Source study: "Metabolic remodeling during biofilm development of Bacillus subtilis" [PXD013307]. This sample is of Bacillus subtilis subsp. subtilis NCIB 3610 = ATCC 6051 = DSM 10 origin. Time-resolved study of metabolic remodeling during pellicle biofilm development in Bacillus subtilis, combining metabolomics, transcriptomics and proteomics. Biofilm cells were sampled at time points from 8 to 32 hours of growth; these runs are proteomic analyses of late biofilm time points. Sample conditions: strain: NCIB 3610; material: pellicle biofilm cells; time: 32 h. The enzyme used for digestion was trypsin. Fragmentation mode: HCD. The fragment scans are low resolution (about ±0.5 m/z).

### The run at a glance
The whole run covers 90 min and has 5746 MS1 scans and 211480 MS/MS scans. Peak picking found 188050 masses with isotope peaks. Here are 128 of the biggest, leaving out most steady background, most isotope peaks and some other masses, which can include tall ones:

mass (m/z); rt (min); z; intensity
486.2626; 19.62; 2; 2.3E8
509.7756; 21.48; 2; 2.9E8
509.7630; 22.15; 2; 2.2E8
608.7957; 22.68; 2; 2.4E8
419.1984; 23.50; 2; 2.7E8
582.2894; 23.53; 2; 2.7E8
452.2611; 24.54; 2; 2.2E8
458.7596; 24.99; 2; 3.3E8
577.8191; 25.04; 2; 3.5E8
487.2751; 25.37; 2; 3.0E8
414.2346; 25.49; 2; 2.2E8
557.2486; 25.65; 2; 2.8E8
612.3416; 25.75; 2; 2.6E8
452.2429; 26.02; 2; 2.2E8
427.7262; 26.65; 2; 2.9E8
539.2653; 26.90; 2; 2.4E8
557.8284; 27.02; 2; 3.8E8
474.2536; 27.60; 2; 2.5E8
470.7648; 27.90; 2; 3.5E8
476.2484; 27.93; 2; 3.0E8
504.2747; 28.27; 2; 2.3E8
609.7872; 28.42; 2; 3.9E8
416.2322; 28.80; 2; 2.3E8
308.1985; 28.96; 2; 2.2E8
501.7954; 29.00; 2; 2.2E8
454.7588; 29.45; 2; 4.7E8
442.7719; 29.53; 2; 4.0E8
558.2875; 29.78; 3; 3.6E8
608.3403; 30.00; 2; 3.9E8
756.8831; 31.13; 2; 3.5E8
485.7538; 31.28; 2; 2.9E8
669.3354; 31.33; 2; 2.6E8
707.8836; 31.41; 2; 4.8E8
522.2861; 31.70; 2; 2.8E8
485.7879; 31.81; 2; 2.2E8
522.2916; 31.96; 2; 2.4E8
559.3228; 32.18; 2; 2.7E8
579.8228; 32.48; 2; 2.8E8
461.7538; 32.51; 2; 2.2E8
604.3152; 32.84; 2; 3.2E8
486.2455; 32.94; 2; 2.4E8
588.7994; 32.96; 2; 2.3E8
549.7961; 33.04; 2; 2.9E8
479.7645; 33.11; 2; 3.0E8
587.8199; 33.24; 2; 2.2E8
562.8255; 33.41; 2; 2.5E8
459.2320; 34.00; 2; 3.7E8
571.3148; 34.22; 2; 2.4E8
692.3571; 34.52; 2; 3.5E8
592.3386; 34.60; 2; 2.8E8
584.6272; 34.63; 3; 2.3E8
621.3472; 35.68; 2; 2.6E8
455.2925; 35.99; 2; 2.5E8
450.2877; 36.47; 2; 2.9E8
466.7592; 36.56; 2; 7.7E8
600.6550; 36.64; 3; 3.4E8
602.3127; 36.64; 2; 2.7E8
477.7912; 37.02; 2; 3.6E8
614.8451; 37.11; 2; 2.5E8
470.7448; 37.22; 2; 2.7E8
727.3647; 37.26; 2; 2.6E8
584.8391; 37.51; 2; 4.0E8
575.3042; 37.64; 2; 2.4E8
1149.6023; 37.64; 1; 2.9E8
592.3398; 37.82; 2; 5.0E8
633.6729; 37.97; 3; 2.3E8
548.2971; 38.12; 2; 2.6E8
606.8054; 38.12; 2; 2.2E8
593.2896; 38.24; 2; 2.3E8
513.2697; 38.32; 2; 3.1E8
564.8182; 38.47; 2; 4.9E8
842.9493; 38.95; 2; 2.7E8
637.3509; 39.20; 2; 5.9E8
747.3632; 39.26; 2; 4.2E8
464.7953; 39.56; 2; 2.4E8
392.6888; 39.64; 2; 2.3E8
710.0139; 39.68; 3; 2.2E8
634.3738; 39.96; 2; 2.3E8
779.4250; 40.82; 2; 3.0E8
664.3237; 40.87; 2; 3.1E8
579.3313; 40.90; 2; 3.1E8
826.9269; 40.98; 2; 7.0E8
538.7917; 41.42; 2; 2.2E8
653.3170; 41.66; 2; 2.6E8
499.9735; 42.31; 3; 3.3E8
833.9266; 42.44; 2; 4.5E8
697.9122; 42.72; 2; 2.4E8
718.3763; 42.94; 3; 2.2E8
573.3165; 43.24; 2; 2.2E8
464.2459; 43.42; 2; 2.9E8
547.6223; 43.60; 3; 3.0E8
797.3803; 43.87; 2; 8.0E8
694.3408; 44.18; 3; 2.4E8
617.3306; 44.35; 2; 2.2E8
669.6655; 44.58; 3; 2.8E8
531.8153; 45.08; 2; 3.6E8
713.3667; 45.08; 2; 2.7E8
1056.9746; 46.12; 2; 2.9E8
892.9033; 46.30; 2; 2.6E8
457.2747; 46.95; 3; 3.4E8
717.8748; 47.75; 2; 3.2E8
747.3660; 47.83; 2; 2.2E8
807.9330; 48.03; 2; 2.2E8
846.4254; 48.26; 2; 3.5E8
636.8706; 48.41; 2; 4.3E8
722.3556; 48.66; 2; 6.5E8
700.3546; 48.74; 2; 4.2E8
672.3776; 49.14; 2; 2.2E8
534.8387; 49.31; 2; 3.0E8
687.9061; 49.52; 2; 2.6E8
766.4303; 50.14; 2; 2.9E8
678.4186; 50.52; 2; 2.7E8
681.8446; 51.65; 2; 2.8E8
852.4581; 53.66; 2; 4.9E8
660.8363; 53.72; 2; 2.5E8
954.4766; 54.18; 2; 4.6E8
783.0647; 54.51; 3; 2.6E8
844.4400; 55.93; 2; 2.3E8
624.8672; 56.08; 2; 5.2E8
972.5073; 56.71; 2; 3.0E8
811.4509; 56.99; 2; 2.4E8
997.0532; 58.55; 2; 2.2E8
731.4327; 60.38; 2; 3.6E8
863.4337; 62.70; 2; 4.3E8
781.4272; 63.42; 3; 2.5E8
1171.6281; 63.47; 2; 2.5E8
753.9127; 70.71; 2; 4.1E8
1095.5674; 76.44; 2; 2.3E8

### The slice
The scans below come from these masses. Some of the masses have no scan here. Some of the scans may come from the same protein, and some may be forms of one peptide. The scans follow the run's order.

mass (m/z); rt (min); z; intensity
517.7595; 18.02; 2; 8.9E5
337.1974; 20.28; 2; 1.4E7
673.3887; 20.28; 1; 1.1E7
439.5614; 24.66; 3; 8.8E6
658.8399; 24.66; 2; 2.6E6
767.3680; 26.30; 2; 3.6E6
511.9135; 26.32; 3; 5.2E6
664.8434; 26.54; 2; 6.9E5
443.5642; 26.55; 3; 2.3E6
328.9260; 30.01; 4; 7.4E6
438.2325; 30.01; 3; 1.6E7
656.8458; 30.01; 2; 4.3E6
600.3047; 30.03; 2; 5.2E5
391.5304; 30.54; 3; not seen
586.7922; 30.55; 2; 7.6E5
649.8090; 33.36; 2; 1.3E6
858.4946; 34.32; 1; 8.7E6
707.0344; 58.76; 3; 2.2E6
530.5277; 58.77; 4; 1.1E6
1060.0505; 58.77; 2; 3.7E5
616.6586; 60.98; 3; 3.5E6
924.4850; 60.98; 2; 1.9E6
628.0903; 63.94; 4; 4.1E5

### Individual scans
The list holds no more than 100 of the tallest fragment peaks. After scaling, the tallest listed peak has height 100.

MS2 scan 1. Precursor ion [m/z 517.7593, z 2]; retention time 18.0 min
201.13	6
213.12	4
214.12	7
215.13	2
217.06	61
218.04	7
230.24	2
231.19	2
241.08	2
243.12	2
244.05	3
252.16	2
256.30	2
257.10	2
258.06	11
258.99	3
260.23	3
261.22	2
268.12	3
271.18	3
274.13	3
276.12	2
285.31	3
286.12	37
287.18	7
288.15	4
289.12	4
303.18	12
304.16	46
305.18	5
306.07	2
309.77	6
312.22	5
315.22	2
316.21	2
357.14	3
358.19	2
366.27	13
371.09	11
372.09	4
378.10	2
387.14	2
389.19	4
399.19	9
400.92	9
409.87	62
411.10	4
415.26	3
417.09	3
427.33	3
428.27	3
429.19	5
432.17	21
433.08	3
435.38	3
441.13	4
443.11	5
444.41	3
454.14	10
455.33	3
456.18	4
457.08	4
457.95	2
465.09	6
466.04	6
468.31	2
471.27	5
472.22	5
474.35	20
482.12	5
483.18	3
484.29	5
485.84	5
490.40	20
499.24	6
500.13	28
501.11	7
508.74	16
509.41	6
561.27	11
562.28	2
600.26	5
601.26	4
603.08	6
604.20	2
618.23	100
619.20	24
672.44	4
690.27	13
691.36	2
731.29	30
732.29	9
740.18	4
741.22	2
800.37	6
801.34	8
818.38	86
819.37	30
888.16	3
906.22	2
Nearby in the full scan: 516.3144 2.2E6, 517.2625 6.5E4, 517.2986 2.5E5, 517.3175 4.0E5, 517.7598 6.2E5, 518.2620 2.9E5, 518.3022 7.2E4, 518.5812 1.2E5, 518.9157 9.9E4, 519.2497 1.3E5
Top hit: SESLGEERK (prob. 99%)
Matched peaks: 217.06: b_2, 276.12: a_3, 286.12: b_3-H2O, 303.18: y_2, 304.16: b_3, 366.27: y_6²⁺, 399.19: b_4-H2O, 400.92: y_7-H2O²⁺, 409.87: y_7²⁺, 417.09: b_4, 432.17: y_3, 433.08: y_3 M+1, 456.18: b_5-H2O, 474.35: y_8²⁺ or b_5, 508.74: precursor-H2O²⁺, 561.27: y_4, 562.28: y_4 M+1, 600.26: y_5-H2O, 618.23: y_5, 619.20: y_5 M+1, 731.29: y_6, 732.29: b_7, 800.37: y_7-H2O, 801.34: y_7-NH3, 818.38: y_7, 819.37: y_7 M+1

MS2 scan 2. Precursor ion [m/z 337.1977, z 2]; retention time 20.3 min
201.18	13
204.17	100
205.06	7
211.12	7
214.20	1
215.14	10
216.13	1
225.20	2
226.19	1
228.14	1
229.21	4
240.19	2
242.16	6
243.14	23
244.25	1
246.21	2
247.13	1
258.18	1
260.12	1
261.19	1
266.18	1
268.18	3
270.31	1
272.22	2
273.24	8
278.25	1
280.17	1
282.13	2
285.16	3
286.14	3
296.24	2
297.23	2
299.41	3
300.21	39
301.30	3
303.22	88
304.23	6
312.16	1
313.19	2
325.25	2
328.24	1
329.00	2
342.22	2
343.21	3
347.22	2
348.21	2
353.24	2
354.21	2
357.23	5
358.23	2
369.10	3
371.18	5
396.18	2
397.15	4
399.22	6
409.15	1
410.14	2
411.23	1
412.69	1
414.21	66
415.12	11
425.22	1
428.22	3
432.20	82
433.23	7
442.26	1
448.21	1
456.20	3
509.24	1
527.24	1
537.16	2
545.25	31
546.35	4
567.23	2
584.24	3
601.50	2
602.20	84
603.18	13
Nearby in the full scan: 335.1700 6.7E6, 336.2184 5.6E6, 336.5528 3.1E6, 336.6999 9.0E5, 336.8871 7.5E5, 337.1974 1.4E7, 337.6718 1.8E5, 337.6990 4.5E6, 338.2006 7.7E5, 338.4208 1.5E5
Top hit: AGIEVGK (prob. 99%)
Matched peaks: 204.17: y_2, 242.16: b_3, 273.24: y_5²⁺, 285.16: y_3-H2O, 286.14: y_3-NH3, 303.22: y_3, 343.21: a_4, 353.24: b_4-H2O, 371.18: b_4, 432.20: y_4, 433.23: y_4 M+1, 545.25: y_5, 546.35: y_5 M+1, 584.24: y_6-H2O, 602.20: y_6, 603.18: y_6 M+1

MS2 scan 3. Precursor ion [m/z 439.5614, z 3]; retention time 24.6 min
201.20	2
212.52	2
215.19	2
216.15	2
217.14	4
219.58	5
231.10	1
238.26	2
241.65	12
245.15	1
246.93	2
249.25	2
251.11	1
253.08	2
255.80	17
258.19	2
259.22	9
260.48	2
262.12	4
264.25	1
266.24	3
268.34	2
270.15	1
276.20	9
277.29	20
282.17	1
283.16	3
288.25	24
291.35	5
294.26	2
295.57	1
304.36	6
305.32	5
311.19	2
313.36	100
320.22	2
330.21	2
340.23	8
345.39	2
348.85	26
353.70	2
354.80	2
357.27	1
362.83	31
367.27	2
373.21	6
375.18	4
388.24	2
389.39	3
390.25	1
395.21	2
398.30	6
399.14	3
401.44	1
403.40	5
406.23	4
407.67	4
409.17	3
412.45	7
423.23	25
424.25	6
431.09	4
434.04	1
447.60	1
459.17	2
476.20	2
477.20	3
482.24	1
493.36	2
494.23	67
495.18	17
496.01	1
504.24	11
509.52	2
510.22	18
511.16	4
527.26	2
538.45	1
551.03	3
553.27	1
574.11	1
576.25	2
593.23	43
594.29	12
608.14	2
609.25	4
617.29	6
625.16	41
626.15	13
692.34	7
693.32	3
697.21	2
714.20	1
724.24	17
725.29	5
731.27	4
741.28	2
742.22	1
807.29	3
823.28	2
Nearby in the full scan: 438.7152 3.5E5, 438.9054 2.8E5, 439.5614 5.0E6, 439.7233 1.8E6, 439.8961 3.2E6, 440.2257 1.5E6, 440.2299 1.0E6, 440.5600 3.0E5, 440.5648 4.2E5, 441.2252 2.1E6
Top hit: DTRHDVVAFTR (prob. 99%)
Matched peaks: 217.14: b_2, 255.80: b_4²⁺, 259.22: y_2-NH3, 276.20: y_2, 288.25: y_5-H2O²⁺, 313.36: b_5²⁺, 362.83: b_6²⁺, 373.21: b_3, 423.23: y_3, 424.25: y_3 M+1, 494.23: y_4, 495.18: y_4 M+1, 510.22: b_4, 511.16: b_4 M+1, 593.23: y_5, 594.29: y_5 M+1, 625.16: b_5, 626.15: b_5 M+1, 692.34: y_6, 693.32: y_6 M+1, 724.24: b_6, 725.29: b_6 M+1, 807.29: y_7

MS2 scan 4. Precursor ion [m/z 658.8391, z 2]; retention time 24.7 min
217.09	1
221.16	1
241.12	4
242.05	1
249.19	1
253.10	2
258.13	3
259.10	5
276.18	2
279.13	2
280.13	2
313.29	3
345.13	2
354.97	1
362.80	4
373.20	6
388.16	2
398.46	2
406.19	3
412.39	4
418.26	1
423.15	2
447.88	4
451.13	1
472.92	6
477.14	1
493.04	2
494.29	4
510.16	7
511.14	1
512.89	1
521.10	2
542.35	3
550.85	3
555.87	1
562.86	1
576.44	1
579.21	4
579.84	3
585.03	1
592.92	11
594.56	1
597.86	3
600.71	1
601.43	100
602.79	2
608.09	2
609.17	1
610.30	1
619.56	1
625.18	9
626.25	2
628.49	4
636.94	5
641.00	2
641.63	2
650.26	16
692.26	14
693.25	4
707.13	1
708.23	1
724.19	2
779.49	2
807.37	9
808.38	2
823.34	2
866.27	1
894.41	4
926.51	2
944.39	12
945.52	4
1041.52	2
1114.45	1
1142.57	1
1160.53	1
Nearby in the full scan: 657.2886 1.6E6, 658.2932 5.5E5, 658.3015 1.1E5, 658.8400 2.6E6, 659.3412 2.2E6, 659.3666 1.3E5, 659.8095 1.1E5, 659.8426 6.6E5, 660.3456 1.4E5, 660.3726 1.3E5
Same neutral mass as scan 3, in a different charge state and at about the same time. Recurring here: scan 3's b_4, b_5, b_6, y_2, y_3, y_4, y_6 and y_7.
Top hit: DTRHDVVAFTR (prob. 99%)
Matched peaks: 258.13: y_2-H2O, 259.10: y_2-NH3, 276.18: y_2, 373.20: b_3, 406.19: y_3-NH3, 423.15: y_3, 472.92: y_8²⁺, 494.29: y_4, 510.16: b_4, 511.14: b_4 M+1, 550.85: y_9²⁺, 601.43: y_10²⁺, 625.18: b_5, 626.25: b_5 M+1, 692.26: y_6, 693.25: y_6 M+1, 724.19: b_6, 807.37: y_7, 808.38: y_7 M+1, 823.34: b_7, 894.41: b_8, 944.39: y_8, 945.52: y_8 M+1

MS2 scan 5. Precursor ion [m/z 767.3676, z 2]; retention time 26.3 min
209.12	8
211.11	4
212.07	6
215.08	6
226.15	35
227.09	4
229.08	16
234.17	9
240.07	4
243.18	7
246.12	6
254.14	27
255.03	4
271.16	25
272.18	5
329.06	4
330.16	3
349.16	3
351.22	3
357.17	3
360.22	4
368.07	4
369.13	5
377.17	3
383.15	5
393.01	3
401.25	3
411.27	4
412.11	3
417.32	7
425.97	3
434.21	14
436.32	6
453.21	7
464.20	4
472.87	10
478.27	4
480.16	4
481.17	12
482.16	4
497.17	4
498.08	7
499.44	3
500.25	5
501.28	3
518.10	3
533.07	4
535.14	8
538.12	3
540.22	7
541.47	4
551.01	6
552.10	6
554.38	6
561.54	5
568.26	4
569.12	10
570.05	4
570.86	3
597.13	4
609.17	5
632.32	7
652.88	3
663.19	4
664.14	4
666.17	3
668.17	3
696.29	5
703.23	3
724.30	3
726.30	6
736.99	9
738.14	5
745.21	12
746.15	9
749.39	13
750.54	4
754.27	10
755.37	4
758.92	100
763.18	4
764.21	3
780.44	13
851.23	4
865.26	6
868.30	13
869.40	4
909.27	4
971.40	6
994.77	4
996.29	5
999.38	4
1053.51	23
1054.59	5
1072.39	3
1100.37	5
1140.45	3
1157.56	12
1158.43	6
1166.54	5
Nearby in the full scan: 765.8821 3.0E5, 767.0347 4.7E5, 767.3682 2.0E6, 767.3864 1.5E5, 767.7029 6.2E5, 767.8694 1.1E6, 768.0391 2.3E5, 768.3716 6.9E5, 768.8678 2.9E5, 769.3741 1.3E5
Top hit: RNPIGSENMTGMAR (prob. 99%)
Matched peaks: 229.08: y_2-NH3, 243.18: a_2, 246.12: y_2, 254.14: b_2-NH3, 271.16: b_2, 351.22: b_3-NH3, 368.07: b_3, 377.17: y_3, 434.21: y_4, 453.21: a_4, 464.20: b_4-NH3, 481.17: b_4, 482.16: b_4 M+1, 535.14: y_5, 666.17: y_6, 754.27: b_7, 755.37: b_7 M+1, 780.44: y_7, 868.30: b_8, 869.40: b_8 M+1, 999.38: b_9, 1053.51: y_10, 1054.59: y_10 M+1, 1100.37: b_10, 1157.56: b_11, 1158.43: b_11 M+1, 1166.54: y_11

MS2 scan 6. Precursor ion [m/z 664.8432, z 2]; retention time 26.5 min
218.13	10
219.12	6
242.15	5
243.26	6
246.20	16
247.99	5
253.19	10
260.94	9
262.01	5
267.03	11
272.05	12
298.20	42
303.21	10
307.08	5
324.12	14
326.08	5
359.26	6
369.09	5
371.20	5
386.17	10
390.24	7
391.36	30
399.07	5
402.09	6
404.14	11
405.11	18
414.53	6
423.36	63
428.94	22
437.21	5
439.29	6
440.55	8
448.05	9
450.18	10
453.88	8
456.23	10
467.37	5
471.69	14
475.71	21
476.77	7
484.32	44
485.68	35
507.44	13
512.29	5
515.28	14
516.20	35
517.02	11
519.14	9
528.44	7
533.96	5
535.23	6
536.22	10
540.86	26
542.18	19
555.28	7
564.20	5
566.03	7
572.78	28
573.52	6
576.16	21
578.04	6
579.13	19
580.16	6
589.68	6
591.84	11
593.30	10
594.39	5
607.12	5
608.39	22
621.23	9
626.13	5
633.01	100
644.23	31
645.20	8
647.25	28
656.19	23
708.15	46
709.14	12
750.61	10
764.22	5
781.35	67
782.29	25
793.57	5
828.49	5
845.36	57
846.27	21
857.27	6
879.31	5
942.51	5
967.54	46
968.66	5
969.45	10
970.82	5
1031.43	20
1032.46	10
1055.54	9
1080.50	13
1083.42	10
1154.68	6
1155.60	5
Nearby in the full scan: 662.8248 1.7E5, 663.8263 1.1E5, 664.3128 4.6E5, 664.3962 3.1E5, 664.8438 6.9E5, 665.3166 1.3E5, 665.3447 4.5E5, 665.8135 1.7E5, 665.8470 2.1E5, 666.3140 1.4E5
Top hit: LALWHEEM[+15.9949]KR (prob. 99%)
Matched peaks: 298.20: b_3, 303.21: y_2, 423.36: y_6²⁺, 450.18: y_3, 456.23: a_4, 484.32: b_4, 516.20: y_7²⁺, 572.78: y_8²⁺, 579.13: y_4, 580.16: y_4 M+1, 593.30: a_5, 608.39: y_9²⁺, 621.23: b_5, 708.15: y_5, 709.14: y_5 M+1, 845.36: y_6, 846.27: y_6 M+1, 879.31: b_7, 1031.43: y_7, 1032.46: y_7 M+1, 1154.68: b_9, 1155.60: b_9 M+1

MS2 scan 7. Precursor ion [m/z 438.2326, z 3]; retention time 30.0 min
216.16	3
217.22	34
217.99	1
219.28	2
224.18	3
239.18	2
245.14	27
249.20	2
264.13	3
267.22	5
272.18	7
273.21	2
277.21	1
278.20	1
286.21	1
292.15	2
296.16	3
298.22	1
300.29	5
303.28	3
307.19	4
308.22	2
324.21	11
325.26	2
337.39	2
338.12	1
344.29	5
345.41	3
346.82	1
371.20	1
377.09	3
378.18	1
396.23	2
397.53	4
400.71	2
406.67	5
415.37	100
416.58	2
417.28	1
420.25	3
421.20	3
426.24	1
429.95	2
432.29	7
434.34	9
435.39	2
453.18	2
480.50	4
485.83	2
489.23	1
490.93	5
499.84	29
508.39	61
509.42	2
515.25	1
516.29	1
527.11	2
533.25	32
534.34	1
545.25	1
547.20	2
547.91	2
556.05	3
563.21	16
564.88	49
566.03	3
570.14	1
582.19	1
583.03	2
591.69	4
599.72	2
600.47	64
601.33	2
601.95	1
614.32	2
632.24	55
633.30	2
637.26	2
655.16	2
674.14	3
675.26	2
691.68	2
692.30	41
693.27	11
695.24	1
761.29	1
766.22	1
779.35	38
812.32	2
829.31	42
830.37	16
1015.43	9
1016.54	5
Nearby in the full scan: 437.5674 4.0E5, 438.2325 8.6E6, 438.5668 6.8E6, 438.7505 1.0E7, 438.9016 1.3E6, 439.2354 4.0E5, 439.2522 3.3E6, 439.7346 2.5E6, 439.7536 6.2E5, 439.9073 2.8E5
Relative to scan 6, the neutral mass is about 16.00 Da lighter. Shared peaks include scan 6's y_2. Moved by the same mass, divided by the ion's charge: scan 6's y_3 to 434.34, y_4 to 563.21, y_5 to 692.30, y_6 to 829.31, y_6²⁺ to 415.37.
Top hit: LALWHEEMKR (prob. 99%)
Matched peaks: 303.28: y_2, 415.37: y_6²⁺, 434.34: y_3, 435.39: y_3 M+1, 508.39: y_7²⁺, 563.21: y_4, 564.88: y_8²⁺, 600.47: y_9²⁺, 692.30: y_5, 693.27: y_5 M+1, 812.32: y_6-NH3, 829.31: y_6, 830.37: y_6 M+1, 1015.43: y_7, 1016.54: y_7 M+1

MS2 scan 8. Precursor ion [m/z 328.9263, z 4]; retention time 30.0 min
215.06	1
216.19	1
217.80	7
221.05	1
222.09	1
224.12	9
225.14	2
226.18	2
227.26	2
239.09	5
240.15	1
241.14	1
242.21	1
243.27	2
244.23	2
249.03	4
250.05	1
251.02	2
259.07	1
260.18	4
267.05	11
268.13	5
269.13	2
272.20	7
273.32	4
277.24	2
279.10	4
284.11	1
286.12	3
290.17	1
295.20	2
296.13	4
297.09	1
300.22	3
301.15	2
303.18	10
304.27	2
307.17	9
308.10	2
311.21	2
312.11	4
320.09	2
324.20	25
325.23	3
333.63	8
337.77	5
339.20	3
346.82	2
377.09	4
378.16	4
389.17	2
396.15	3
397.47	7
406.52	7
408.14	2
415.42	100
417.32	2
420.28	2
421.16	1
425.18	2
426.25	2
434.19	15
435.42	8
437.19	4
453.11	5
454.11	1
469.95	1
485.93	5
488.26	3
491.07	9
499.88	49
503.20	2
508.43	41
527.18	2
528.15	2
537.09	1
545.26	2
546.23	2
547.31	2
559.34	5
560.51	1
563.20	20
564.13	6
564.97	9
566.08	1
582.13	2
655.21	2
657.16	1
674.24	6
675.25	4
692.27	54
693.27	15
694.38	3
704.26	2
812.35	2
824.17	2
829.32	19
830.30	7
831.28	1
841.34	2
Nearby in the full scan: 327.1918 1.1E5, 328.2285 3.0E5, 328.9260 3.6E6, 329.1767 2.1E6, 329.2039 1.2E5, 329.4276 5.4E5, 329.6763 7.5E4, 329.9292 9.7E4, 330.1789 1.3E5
The same neutral mass as scan 7, at another charge and at about the same time. Shared peaks include scan 7's y_2, y_3, y_4, y_5, y_6, y_6²⁺, y_7²⁺ and y_8²⁺.
Top hit: LALWHEEMKR (prob. 99%)
Matched peaks: 286.12: y_2-NH3, 303.18: y_2, 415.42: y_6²⁺, 434.19: y_3, 508.43: y_7²⁺, 546.23: y_4-NH3, 563.20: y_4, 564.13: y_4 M+1, 564.97: y_8²⁺, 692.27: y_5, 693.27: y_5 M+1, 829.32: y_6, 830.30: y_6 M+1

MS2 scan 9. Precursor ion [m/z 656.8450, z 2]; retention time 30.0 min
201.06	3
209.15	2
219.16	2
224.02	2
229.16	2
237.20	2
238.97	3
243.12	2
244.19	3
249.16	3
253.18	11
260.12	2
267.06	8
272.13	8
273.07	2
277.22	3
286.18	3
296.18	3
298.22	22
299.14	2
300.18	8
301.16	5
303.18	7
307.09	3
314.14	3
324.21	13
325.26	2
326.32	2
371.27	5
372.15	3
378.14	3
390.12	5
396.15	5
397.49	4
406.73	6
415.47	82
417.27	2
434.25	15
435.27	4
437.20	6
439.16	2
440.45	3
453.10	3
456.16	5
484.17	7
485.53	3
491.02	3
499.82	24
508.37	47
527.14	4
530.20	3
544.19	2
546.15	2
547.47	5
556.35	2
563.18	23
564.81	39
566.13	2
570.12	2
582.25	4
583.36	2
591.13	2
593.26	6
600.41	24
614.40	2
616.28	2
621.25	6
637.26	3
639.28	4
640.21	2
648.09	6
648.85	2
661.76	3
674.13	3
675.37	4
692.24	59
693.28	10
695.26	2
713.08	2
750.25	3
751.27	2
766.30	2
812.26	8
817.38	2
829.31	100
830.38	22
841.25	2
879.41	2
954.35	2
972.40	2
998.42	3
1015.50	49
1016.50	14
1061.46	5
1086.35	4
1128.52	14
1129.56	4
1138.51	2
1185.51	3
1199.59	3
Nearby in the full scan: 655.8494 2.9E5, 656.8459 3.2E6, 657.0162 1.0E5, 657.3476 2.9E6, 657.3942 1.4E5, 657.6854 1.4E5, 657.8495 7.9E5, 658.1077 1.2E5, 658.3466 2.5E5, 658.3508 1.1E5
The same neutral mass as scan 7, in a different charge state and at about the same time. The peaks in common include that scan's y_4, y_5, y_6, y_6²⁺, y_7, y_7²⁺, y_8²⁺ and y_9²⁺.
Top hit: LALWHEEMKR (prob. 99%)
Matched peaks: 286.18: y_2-NH3, 298.22: b_3, 303.18: y_2, 415.47: y_6²⁺, 417.27: y_3-NH3, 434.25: y_3, 435.27: y_3 M+1, 456.16: a_4, 484.17: b_4, 508.37: y_7²⁺, 563.18: y_4, 564.81: y_8²⁺, 600.41: y_9²⁺, 621.25: b_5, 675.37: y_5-NH3, 692.24: y_5, 693.28: y_5 M+1, 750.25: b_6, 751.27: b_6 M+1, 829.31: y_6, 830.38: y_6 M+1, 879.41: b_7, 998.42: y_7-NH3, 1015.50: y_7, 1016.50: y_7 M+1, 1128.52: y_8, 1129.56: y_8 M+1, 1138.51: b_9, 1199.59: y_9

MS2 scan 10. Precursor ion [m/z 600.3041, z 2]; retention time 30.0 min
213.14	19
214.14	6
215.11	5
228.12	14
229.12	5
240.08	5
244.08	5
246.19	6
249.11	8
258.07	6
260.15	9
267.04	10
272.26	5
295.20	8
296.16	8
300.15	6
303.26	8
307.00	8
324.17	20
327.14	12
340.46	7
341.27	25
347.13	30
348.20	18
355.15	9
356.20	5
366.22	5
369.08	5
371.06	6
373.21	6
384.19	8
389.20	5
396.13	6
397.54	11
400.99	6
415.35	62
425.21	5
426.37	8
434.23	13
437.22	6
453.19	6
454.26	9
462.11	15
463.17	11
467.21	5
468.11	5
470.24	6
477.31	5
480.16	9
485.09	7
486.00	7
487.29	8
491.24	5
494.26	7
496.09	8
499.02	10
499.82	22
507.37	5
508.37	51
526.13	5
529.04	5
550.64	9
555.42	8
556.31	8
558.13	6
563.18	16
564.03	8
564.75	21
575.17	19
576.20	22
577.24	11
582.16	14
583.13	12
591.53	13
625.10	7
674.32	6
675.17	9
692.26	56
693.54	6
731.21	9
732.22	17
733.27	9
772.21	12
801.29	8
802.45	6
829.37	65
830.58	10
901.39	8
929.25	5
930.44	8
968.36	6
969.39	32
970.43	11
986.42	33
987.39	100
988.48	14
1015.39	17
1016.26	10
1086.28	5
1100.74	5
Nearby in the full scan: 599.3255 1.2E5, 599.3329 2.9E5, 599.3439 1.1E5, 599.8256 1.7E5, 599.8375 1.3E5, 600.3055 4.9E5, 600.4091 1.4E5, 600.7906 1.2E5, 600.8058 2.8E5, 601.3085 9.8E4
Relative to scan 9, the neutral mass is about 113.08 Da lighter. The two peak together, so the shorter may have broken off the longer in the ion source. Recurring here: scan 9's y_2, y_3, y_4, y_5, y_6, y_6²⁺, y_7 and y_8²⁺.
Top hit: ALWHEEMKR (prob. 99%)
Matched peaks: 303.26: y_2, 415.35: y_6²⁺, 434.23: y_3, 508.37: y_7²⁺ or b_4, 563.18: y_4, 564.75: y_8²⁺, 591.53: precursor-H2O²⁺, 674.32: y_5-H2O, 692.26: y_5, 829.37: y_6, 1015.39: y_7, 1016.26: y_7 M+1

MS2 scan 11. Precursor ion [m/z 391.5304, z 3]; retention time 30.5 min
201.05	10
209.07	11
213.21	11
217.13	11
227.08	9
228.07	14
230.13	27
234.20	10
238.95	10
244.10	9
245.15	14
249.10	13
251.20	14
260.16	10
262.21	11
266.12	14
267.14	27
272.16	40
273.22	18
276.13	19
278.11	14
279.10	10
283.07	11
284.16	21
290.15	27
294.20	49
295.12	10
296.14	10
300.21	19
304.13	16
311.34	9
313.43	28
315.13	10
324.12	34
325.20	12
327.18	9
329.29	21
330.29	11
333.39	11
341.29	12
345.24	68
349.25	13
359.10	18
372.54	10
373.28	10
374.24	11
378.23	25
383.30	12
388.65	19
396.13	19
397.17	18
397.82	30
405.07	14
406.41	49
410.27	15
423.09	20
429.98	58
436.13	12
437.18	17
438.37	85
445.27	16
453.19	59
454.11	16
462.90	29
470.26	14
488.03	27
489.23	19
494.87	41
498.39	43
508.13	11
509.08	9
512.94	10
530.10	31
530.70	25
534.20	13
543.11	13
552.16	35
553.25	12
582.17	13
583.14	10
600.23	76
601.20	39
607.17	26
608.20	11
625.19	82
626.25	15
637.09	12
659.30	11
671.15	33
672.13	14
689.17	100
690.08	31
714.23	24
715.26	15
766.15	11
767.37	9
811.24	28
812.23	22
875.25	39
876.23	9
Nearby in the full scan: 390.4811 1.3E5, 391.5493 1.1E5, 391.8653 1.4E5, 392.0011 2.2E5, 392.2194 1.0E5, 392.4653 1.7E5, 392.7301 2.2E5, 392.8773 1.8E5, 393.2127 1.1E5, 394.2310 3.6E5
Relative to scan 6, this peptide measures about 156.10 Da lighter. Moved by the same mass, divided by the ion's charge: that scan's y_3 to 294.20 (y_2 here), y_4 to 423.09 (y_3 here), y_5 to 552.16 (y_4 here), y_6 to 689.17 (y_5 here), y_6²⁺ to 345.24 (y_5²⁺ here).
Top hit: LALWHEEM[+15.9949]K (prob. 99%)
Matched peaks: 294.20: y_2, 311.34: b_5²⁺, 345.24: y_5²⁺, 423.09: y_3, 438.37: y_6²⁺, 494.87: y_7²⁺, 530.10: y_8²⁺, 552.16: y_4, 553.25: y_4 M+1, 689.17: y_5, 690.08: y_5 M+1, 875.25: y_6, 876.23: y_6 M+1

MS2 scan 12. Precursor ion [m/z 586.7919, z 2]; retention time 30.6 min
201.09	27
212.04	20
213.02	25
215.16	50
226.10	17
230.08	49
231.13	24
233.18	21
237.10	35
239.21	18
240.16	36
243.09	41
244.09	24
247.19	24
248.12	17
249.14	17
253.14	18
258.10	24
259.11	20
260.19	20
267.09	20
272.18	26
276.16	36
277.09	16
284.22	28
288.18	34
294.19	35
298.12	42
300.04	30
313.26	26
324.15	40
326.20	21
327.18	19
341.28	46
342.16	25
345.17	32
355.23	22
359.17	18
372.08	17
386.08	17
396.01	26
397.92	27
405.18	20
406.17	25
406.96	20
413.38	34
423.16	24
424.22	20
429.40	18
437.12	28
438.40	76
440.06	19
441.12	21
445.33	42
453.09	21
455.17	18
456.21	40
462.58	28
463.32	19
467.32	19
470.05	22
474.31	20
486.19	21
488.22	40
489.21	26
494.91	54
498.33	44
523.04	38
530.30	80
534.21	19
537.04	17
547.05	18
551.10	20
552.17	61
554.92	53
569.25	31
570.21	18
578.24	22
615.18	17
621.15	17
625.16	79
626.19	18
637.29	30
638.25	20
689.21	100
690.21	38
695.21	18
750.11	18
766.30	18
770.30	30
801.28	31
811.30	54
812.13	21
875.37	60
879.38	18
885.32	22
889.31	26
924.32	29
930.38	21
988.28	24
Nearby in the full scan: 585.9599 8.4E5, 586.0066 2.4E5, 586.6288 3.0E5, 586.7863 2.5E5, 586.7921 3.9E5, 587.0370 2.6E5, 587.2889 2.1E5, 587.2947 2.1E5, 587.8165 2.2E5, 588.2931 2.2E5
The same neutral mass as scan 11, in a different charge state and at about the same time. Shared peaks include that scan's y_3, y_4, y_5, y_5²⁺, y_6, y_6²⁺, y_7²⁺ and y_8²⁺.
Top hit: LALWHEEM[+15.9949]K (prob. 99%)
Matched peaks: 294.19: y_2, 298.12: b_3, 345.17: y_5²⁺, 423.16: y_3, 438.40: y_6²⁺, 494.91: y_7²⁺, 530.30: y_8²⁺, 534.21: y_4-H2O, 552.17: y_4, 689.21: y_5, 690.21: y_5 M+1, 875.37: y_6, 879.38: b_7

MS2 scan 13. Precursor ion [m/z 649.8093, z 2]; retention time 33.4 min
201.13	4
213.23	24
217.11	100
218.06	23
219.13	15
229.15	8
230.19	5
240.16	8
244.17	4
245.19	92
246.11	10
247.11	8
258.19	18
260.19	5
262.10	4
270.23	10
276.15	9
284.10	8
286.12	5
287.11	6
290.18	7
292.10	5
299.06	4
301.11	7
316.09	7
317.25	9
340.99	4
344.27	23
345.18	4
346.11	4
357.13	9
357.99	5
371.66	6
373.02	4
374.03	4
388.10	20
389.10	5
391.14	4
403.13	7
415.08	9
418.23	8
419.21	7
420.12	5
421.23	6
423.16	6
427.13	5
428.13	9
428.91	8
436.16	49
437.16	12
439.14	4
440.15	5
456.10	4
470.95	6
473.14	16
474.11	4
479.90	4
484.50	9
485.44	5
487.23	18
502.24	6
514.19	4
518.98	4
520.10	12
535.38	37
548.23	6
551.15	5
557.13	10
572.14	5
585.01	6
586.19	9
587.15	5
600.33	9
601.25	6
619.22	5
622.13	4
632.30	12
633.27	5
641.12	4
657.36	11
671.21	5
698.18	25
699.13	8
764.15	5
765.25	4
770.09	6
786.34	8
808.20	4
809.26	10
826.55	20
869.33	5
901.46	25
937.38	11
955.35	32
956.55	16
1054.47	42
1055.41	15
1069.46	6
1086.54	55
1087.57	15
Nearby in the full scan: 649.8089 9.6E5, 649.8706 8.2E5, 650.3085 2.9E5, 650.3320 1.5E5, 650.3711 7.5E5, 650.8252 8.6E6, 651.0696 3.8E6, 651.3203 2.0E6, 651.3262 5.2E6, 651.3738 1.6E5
Top hit: PFVEQYVC[+57.0215]EK (prob. 99%)
Matched peaks: 217.11: a_2, 245.19: b_2, 258.19: y_2-H2O, 276.15: y_2, 344.27: b_3, 418.23: y_3-H2O, 436.16: y_3, 437.16: y_3 M+1, 473.14: b_4, 474.11: b_4 M+1, 535.38: y_4, 698.18: y_5, 699.13: y_5 M+1, 809.26: y_6-NH3, 826.55: y_6, 937.38: y_7-H2O, 955.35: y_7, 1054.47: y_8, 1055.41: y_8 M+1

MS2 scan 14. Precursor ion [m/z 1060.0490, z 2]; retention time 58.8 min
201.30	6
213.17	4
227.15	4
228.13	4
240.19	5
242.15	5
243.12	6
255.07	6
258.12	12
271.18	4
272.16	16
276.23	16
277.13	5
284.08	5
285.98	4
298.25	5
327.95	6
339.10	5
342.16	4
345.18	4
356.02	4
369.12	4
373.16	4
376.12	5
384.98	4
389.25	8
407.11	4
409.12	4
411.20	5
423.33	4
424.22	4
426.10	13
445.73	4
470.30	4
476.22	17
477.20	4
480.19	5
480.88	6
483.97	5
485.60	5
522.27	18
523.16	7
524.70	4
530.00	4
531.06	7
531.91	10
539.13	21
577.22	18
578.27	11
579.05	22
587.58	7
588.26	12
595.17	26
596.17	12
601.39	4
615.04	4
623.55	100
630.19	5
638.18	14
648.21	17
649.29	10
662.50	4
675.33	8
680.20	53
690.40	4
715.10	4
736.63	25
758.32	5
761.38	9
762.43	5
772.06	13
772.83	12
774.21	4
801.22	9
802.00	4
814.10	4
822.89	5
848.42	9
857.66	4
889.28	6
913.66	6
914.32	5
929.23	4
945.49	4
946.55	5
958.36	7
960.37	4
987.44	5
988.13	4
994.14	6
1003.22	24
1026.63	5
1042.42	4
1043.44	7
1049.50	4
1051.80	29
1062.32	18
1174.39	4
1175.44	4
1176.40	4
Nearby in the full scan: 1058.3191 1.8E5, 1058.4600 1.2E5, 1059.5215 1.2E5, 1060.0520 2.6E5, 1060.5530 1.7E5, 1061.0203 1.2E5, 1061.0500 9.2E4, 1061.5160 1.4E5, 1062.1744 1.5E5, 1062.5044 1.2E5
Top hit: DRHADYMATLALIATSIEK (prob. 99%)
Matched peaks: 255.07: b_2-NH3, 258.12: y_2-H2O, 272.16: b_2, 276.23: y_2, 389.25: y_3, 409.12: b_3, 476.22: y_4, 477.20: y_4 M+1, 480.19: b_4, 577.22: y_5 or b_5-H2O, 595.17: b_5, 596.17: b_5 M+1, 623.55: b_11²⁺, 648.21: y_6, 680.20: b_12²⁺, 758.32: b_6, 761.38: y_7, 762.43: y_7 M+1, 772.06: b_14²⁺, 889.28: b_7, 945.49: y_9, 960.37: b_8, 1043.44: b_9-H2O, 1051.80: precursor-NH3²⁺, 1174.39: b_10, 1175.44: b_10 M+1

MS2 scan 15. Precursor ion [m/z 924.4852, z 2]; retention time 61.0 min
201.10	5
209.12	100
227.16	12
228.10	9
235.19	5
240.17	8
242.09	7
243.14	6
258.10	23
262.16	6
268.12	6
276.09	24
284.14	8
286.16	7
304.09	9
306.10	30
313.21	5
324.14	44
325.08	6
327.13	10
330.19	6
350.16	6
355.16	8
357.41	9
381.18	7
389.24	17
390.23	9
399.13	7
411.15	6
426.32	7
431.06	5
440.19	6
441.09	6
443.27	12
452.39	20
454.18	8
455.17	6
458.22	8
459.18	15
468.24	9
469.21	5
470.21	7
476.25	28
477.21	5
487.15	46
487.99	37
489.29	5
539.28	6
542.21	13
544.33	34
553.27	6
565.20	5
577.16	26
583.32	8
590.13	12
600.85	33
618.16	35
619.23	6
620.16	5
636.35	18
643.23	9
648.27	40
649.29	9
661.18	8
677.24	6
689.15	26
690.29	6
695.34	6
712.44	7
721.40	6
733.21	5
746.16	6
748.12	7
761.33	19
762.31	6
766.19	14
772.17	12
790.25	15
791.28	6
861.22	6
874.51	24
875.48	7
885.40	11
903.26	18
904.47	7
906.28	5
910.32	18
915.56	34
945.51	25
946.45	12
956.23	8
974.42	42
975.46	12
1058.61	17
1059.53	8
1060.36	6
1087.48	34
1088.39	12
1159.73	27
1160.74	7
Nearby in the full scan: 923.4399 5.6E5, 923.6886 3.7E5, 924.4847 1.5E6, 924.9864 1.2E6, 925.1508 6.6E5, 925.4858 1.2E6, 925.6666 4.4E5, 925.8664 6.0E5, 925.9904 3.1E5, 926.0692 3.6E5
Relative to scan 14, this peptide measures about 271.13 Da lighter. Shared peaks include scan 14's y_2, y_3, y_4, y_6, y_7 and y_9. Shifted by that mass: that scan's b_4 to 209.12 (b_2 here), b_5 to 324.14 (b_3 here), b_6 to 487.15 (b_4 here), b_7 to 618.16 (b_5 here), b_8 to 689.15 (b_6 here).
Top hit: HADYMATLALIATSIEK (prob. 99%)
Matched peaks: 209.12: b_2, 258.10: y_2-H2O, 276.09: y_2, 306.10: b_3-H2O, 324.14: b_3, 389.24: y_3, 452.39: b_8²⁺, 458.22: y_4-H2O, 459.18: a_4 or y_4-NH3, 476.25: y_4, 477.21: y_4 M+1, 487.15: b_4, 544.33: b_10²⁺, 577.16: y_5, 590.13: a_5, 600.85: b_11²⁺, 618.16: b_5, 619.23: b_5 M+1, 636.35: b_12²⁺, 648.27: y_6, 649.29: y_6 M+1, 661.18: a_6, 689.15: b_6, 690.29: b_6 M+1, 761.33: y_7, 772.17: b_7-H2O, 790.25: b_7, 791.28: b_7 M+1, 874.51: y_8, 875.48: y_8 M+1, 885.40: b_8-H2O, 903.26: b_8, 915.56: precursor-H2O²⁺, 945.51: y_9, 946.45: y_9 M+1, 974.42: b_9, 975.46: b_9 M+1, 1058.61: y_10, 1059.53: y_10 M+1, 1087.48: b_10, 1088.39: b_10 M+1, 1159.73: y_11, 1160.74: y_11 M+1

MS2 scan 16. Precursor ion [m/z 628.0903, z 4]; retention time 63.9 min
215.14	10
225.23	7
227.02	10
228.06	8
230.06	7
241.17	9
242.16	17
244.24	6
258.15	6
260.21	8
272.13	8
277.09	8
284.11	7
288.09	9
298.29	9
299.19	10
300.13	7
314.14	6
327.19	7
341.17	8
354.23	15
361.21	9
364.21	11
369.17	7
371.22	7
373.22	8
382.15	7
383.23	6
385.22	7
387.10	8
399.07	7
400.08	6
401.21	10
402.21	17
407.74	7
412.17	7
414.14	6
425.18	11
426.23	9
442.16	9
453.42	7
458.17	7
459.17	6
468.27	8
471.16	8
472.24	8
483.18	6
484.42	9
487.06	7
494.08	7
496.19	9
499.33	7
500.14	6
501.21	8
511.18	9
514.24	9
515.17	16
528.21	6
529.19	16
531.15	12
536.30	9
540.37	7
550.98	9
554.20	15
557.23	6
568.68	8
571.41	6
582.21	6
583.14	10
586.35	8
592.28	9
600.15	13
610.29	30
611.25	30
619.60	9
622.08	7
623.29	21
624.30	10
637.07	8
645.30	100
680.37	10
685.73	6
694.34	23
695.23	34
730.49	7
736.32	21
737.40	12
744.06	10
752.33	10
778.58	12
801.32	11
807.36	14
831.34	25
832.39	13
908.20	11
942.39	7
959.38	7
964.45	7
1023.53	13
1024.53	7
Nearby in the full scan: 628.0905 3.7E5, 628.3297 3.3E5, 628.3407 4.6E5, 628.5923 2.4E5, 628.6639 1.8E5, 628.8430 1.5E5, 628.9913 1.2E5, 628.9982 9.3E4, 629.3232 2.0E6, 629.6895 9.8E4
Top hit: KWVHYGLTSTDVVDTALSYLLK (prob. 99%)
Matched peaks: 260.21: y_2, 373.22: y_3, 414.14: b_3, 536.30: y_4, 623.29: y_5, 624.30: y_5 M+1, 645.30: b_11²⁺, 694.34: b_12²⁺, 736.32: y_6, 737.40: y_6 M+1, 744.06: b_13²⁺, 801.32: b_14²⁺, 807.36: y_7, 1023.53: y_9, 1024.53: y_9 M+1

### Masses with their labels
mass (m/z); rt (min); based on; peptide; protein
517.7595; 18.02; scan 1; SESLGEERK; purB
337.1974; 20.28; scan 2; AGIEVGK; purB
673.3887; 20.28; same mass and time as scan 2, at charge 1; AGIEVGK; purB
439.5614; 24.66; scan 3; DTRHDVVAFTR; purB
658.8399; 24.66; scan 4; DTRHDVVAFTR; purB
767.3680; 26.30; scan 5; RNPIGSENMTGMAR; purB
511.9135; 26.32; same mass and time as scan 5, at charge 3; RNPIGSENMTGMAR; purB
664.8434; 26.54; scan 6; LALWHEEM[+15.9949]KR; purB
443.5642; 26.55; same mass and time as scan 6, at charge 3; LALWHEEM[+15.9949]KR; purB
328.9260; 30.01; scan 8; LALWHEEMKR; purB
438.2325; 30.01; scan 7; LALWHEEMKR; purB
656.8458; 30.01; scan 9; LALWHEEMKR; purB
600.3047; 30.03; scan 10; ALWHEEMKR; purB
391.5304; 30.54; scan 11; LALWHEEM[+15.9949]K; purB
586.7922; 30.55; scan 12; LALWHEEM[+15.9949]K; purB
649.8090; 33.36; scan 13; PFVEQYVC[+57.0215]EK; purB
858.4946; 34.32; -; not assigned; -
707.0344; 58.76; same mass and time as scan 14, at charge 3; DRHADYMATLALIATSIEK; purB
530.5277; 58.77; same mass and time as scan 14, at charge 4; DRHADYMATLALIATSIEK; purB
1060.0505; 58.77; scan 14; DRHADYMATLALIATSIEK; purB
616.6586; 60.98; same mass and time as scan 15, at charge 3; HADYMATLALIATSIEK; purB
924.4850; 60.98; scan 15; HADYMATLALIATSIEK; purB
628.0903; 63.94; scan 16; KWVHYGLTSTDVVDTALSYLLK; purB

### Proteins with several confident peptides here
- Scans 1, 2, 3, 4, 5, 6, 7, 8, 9, 10, 11, 12, 13, 14, 15 and 16: 11 peptides of Adenylosuccinate lyase (purB, P12047). These scans cover residues 65-75, 78-107, 154-163, 173-179, 192-201, 217-235 and 269-282 of its 431 residues.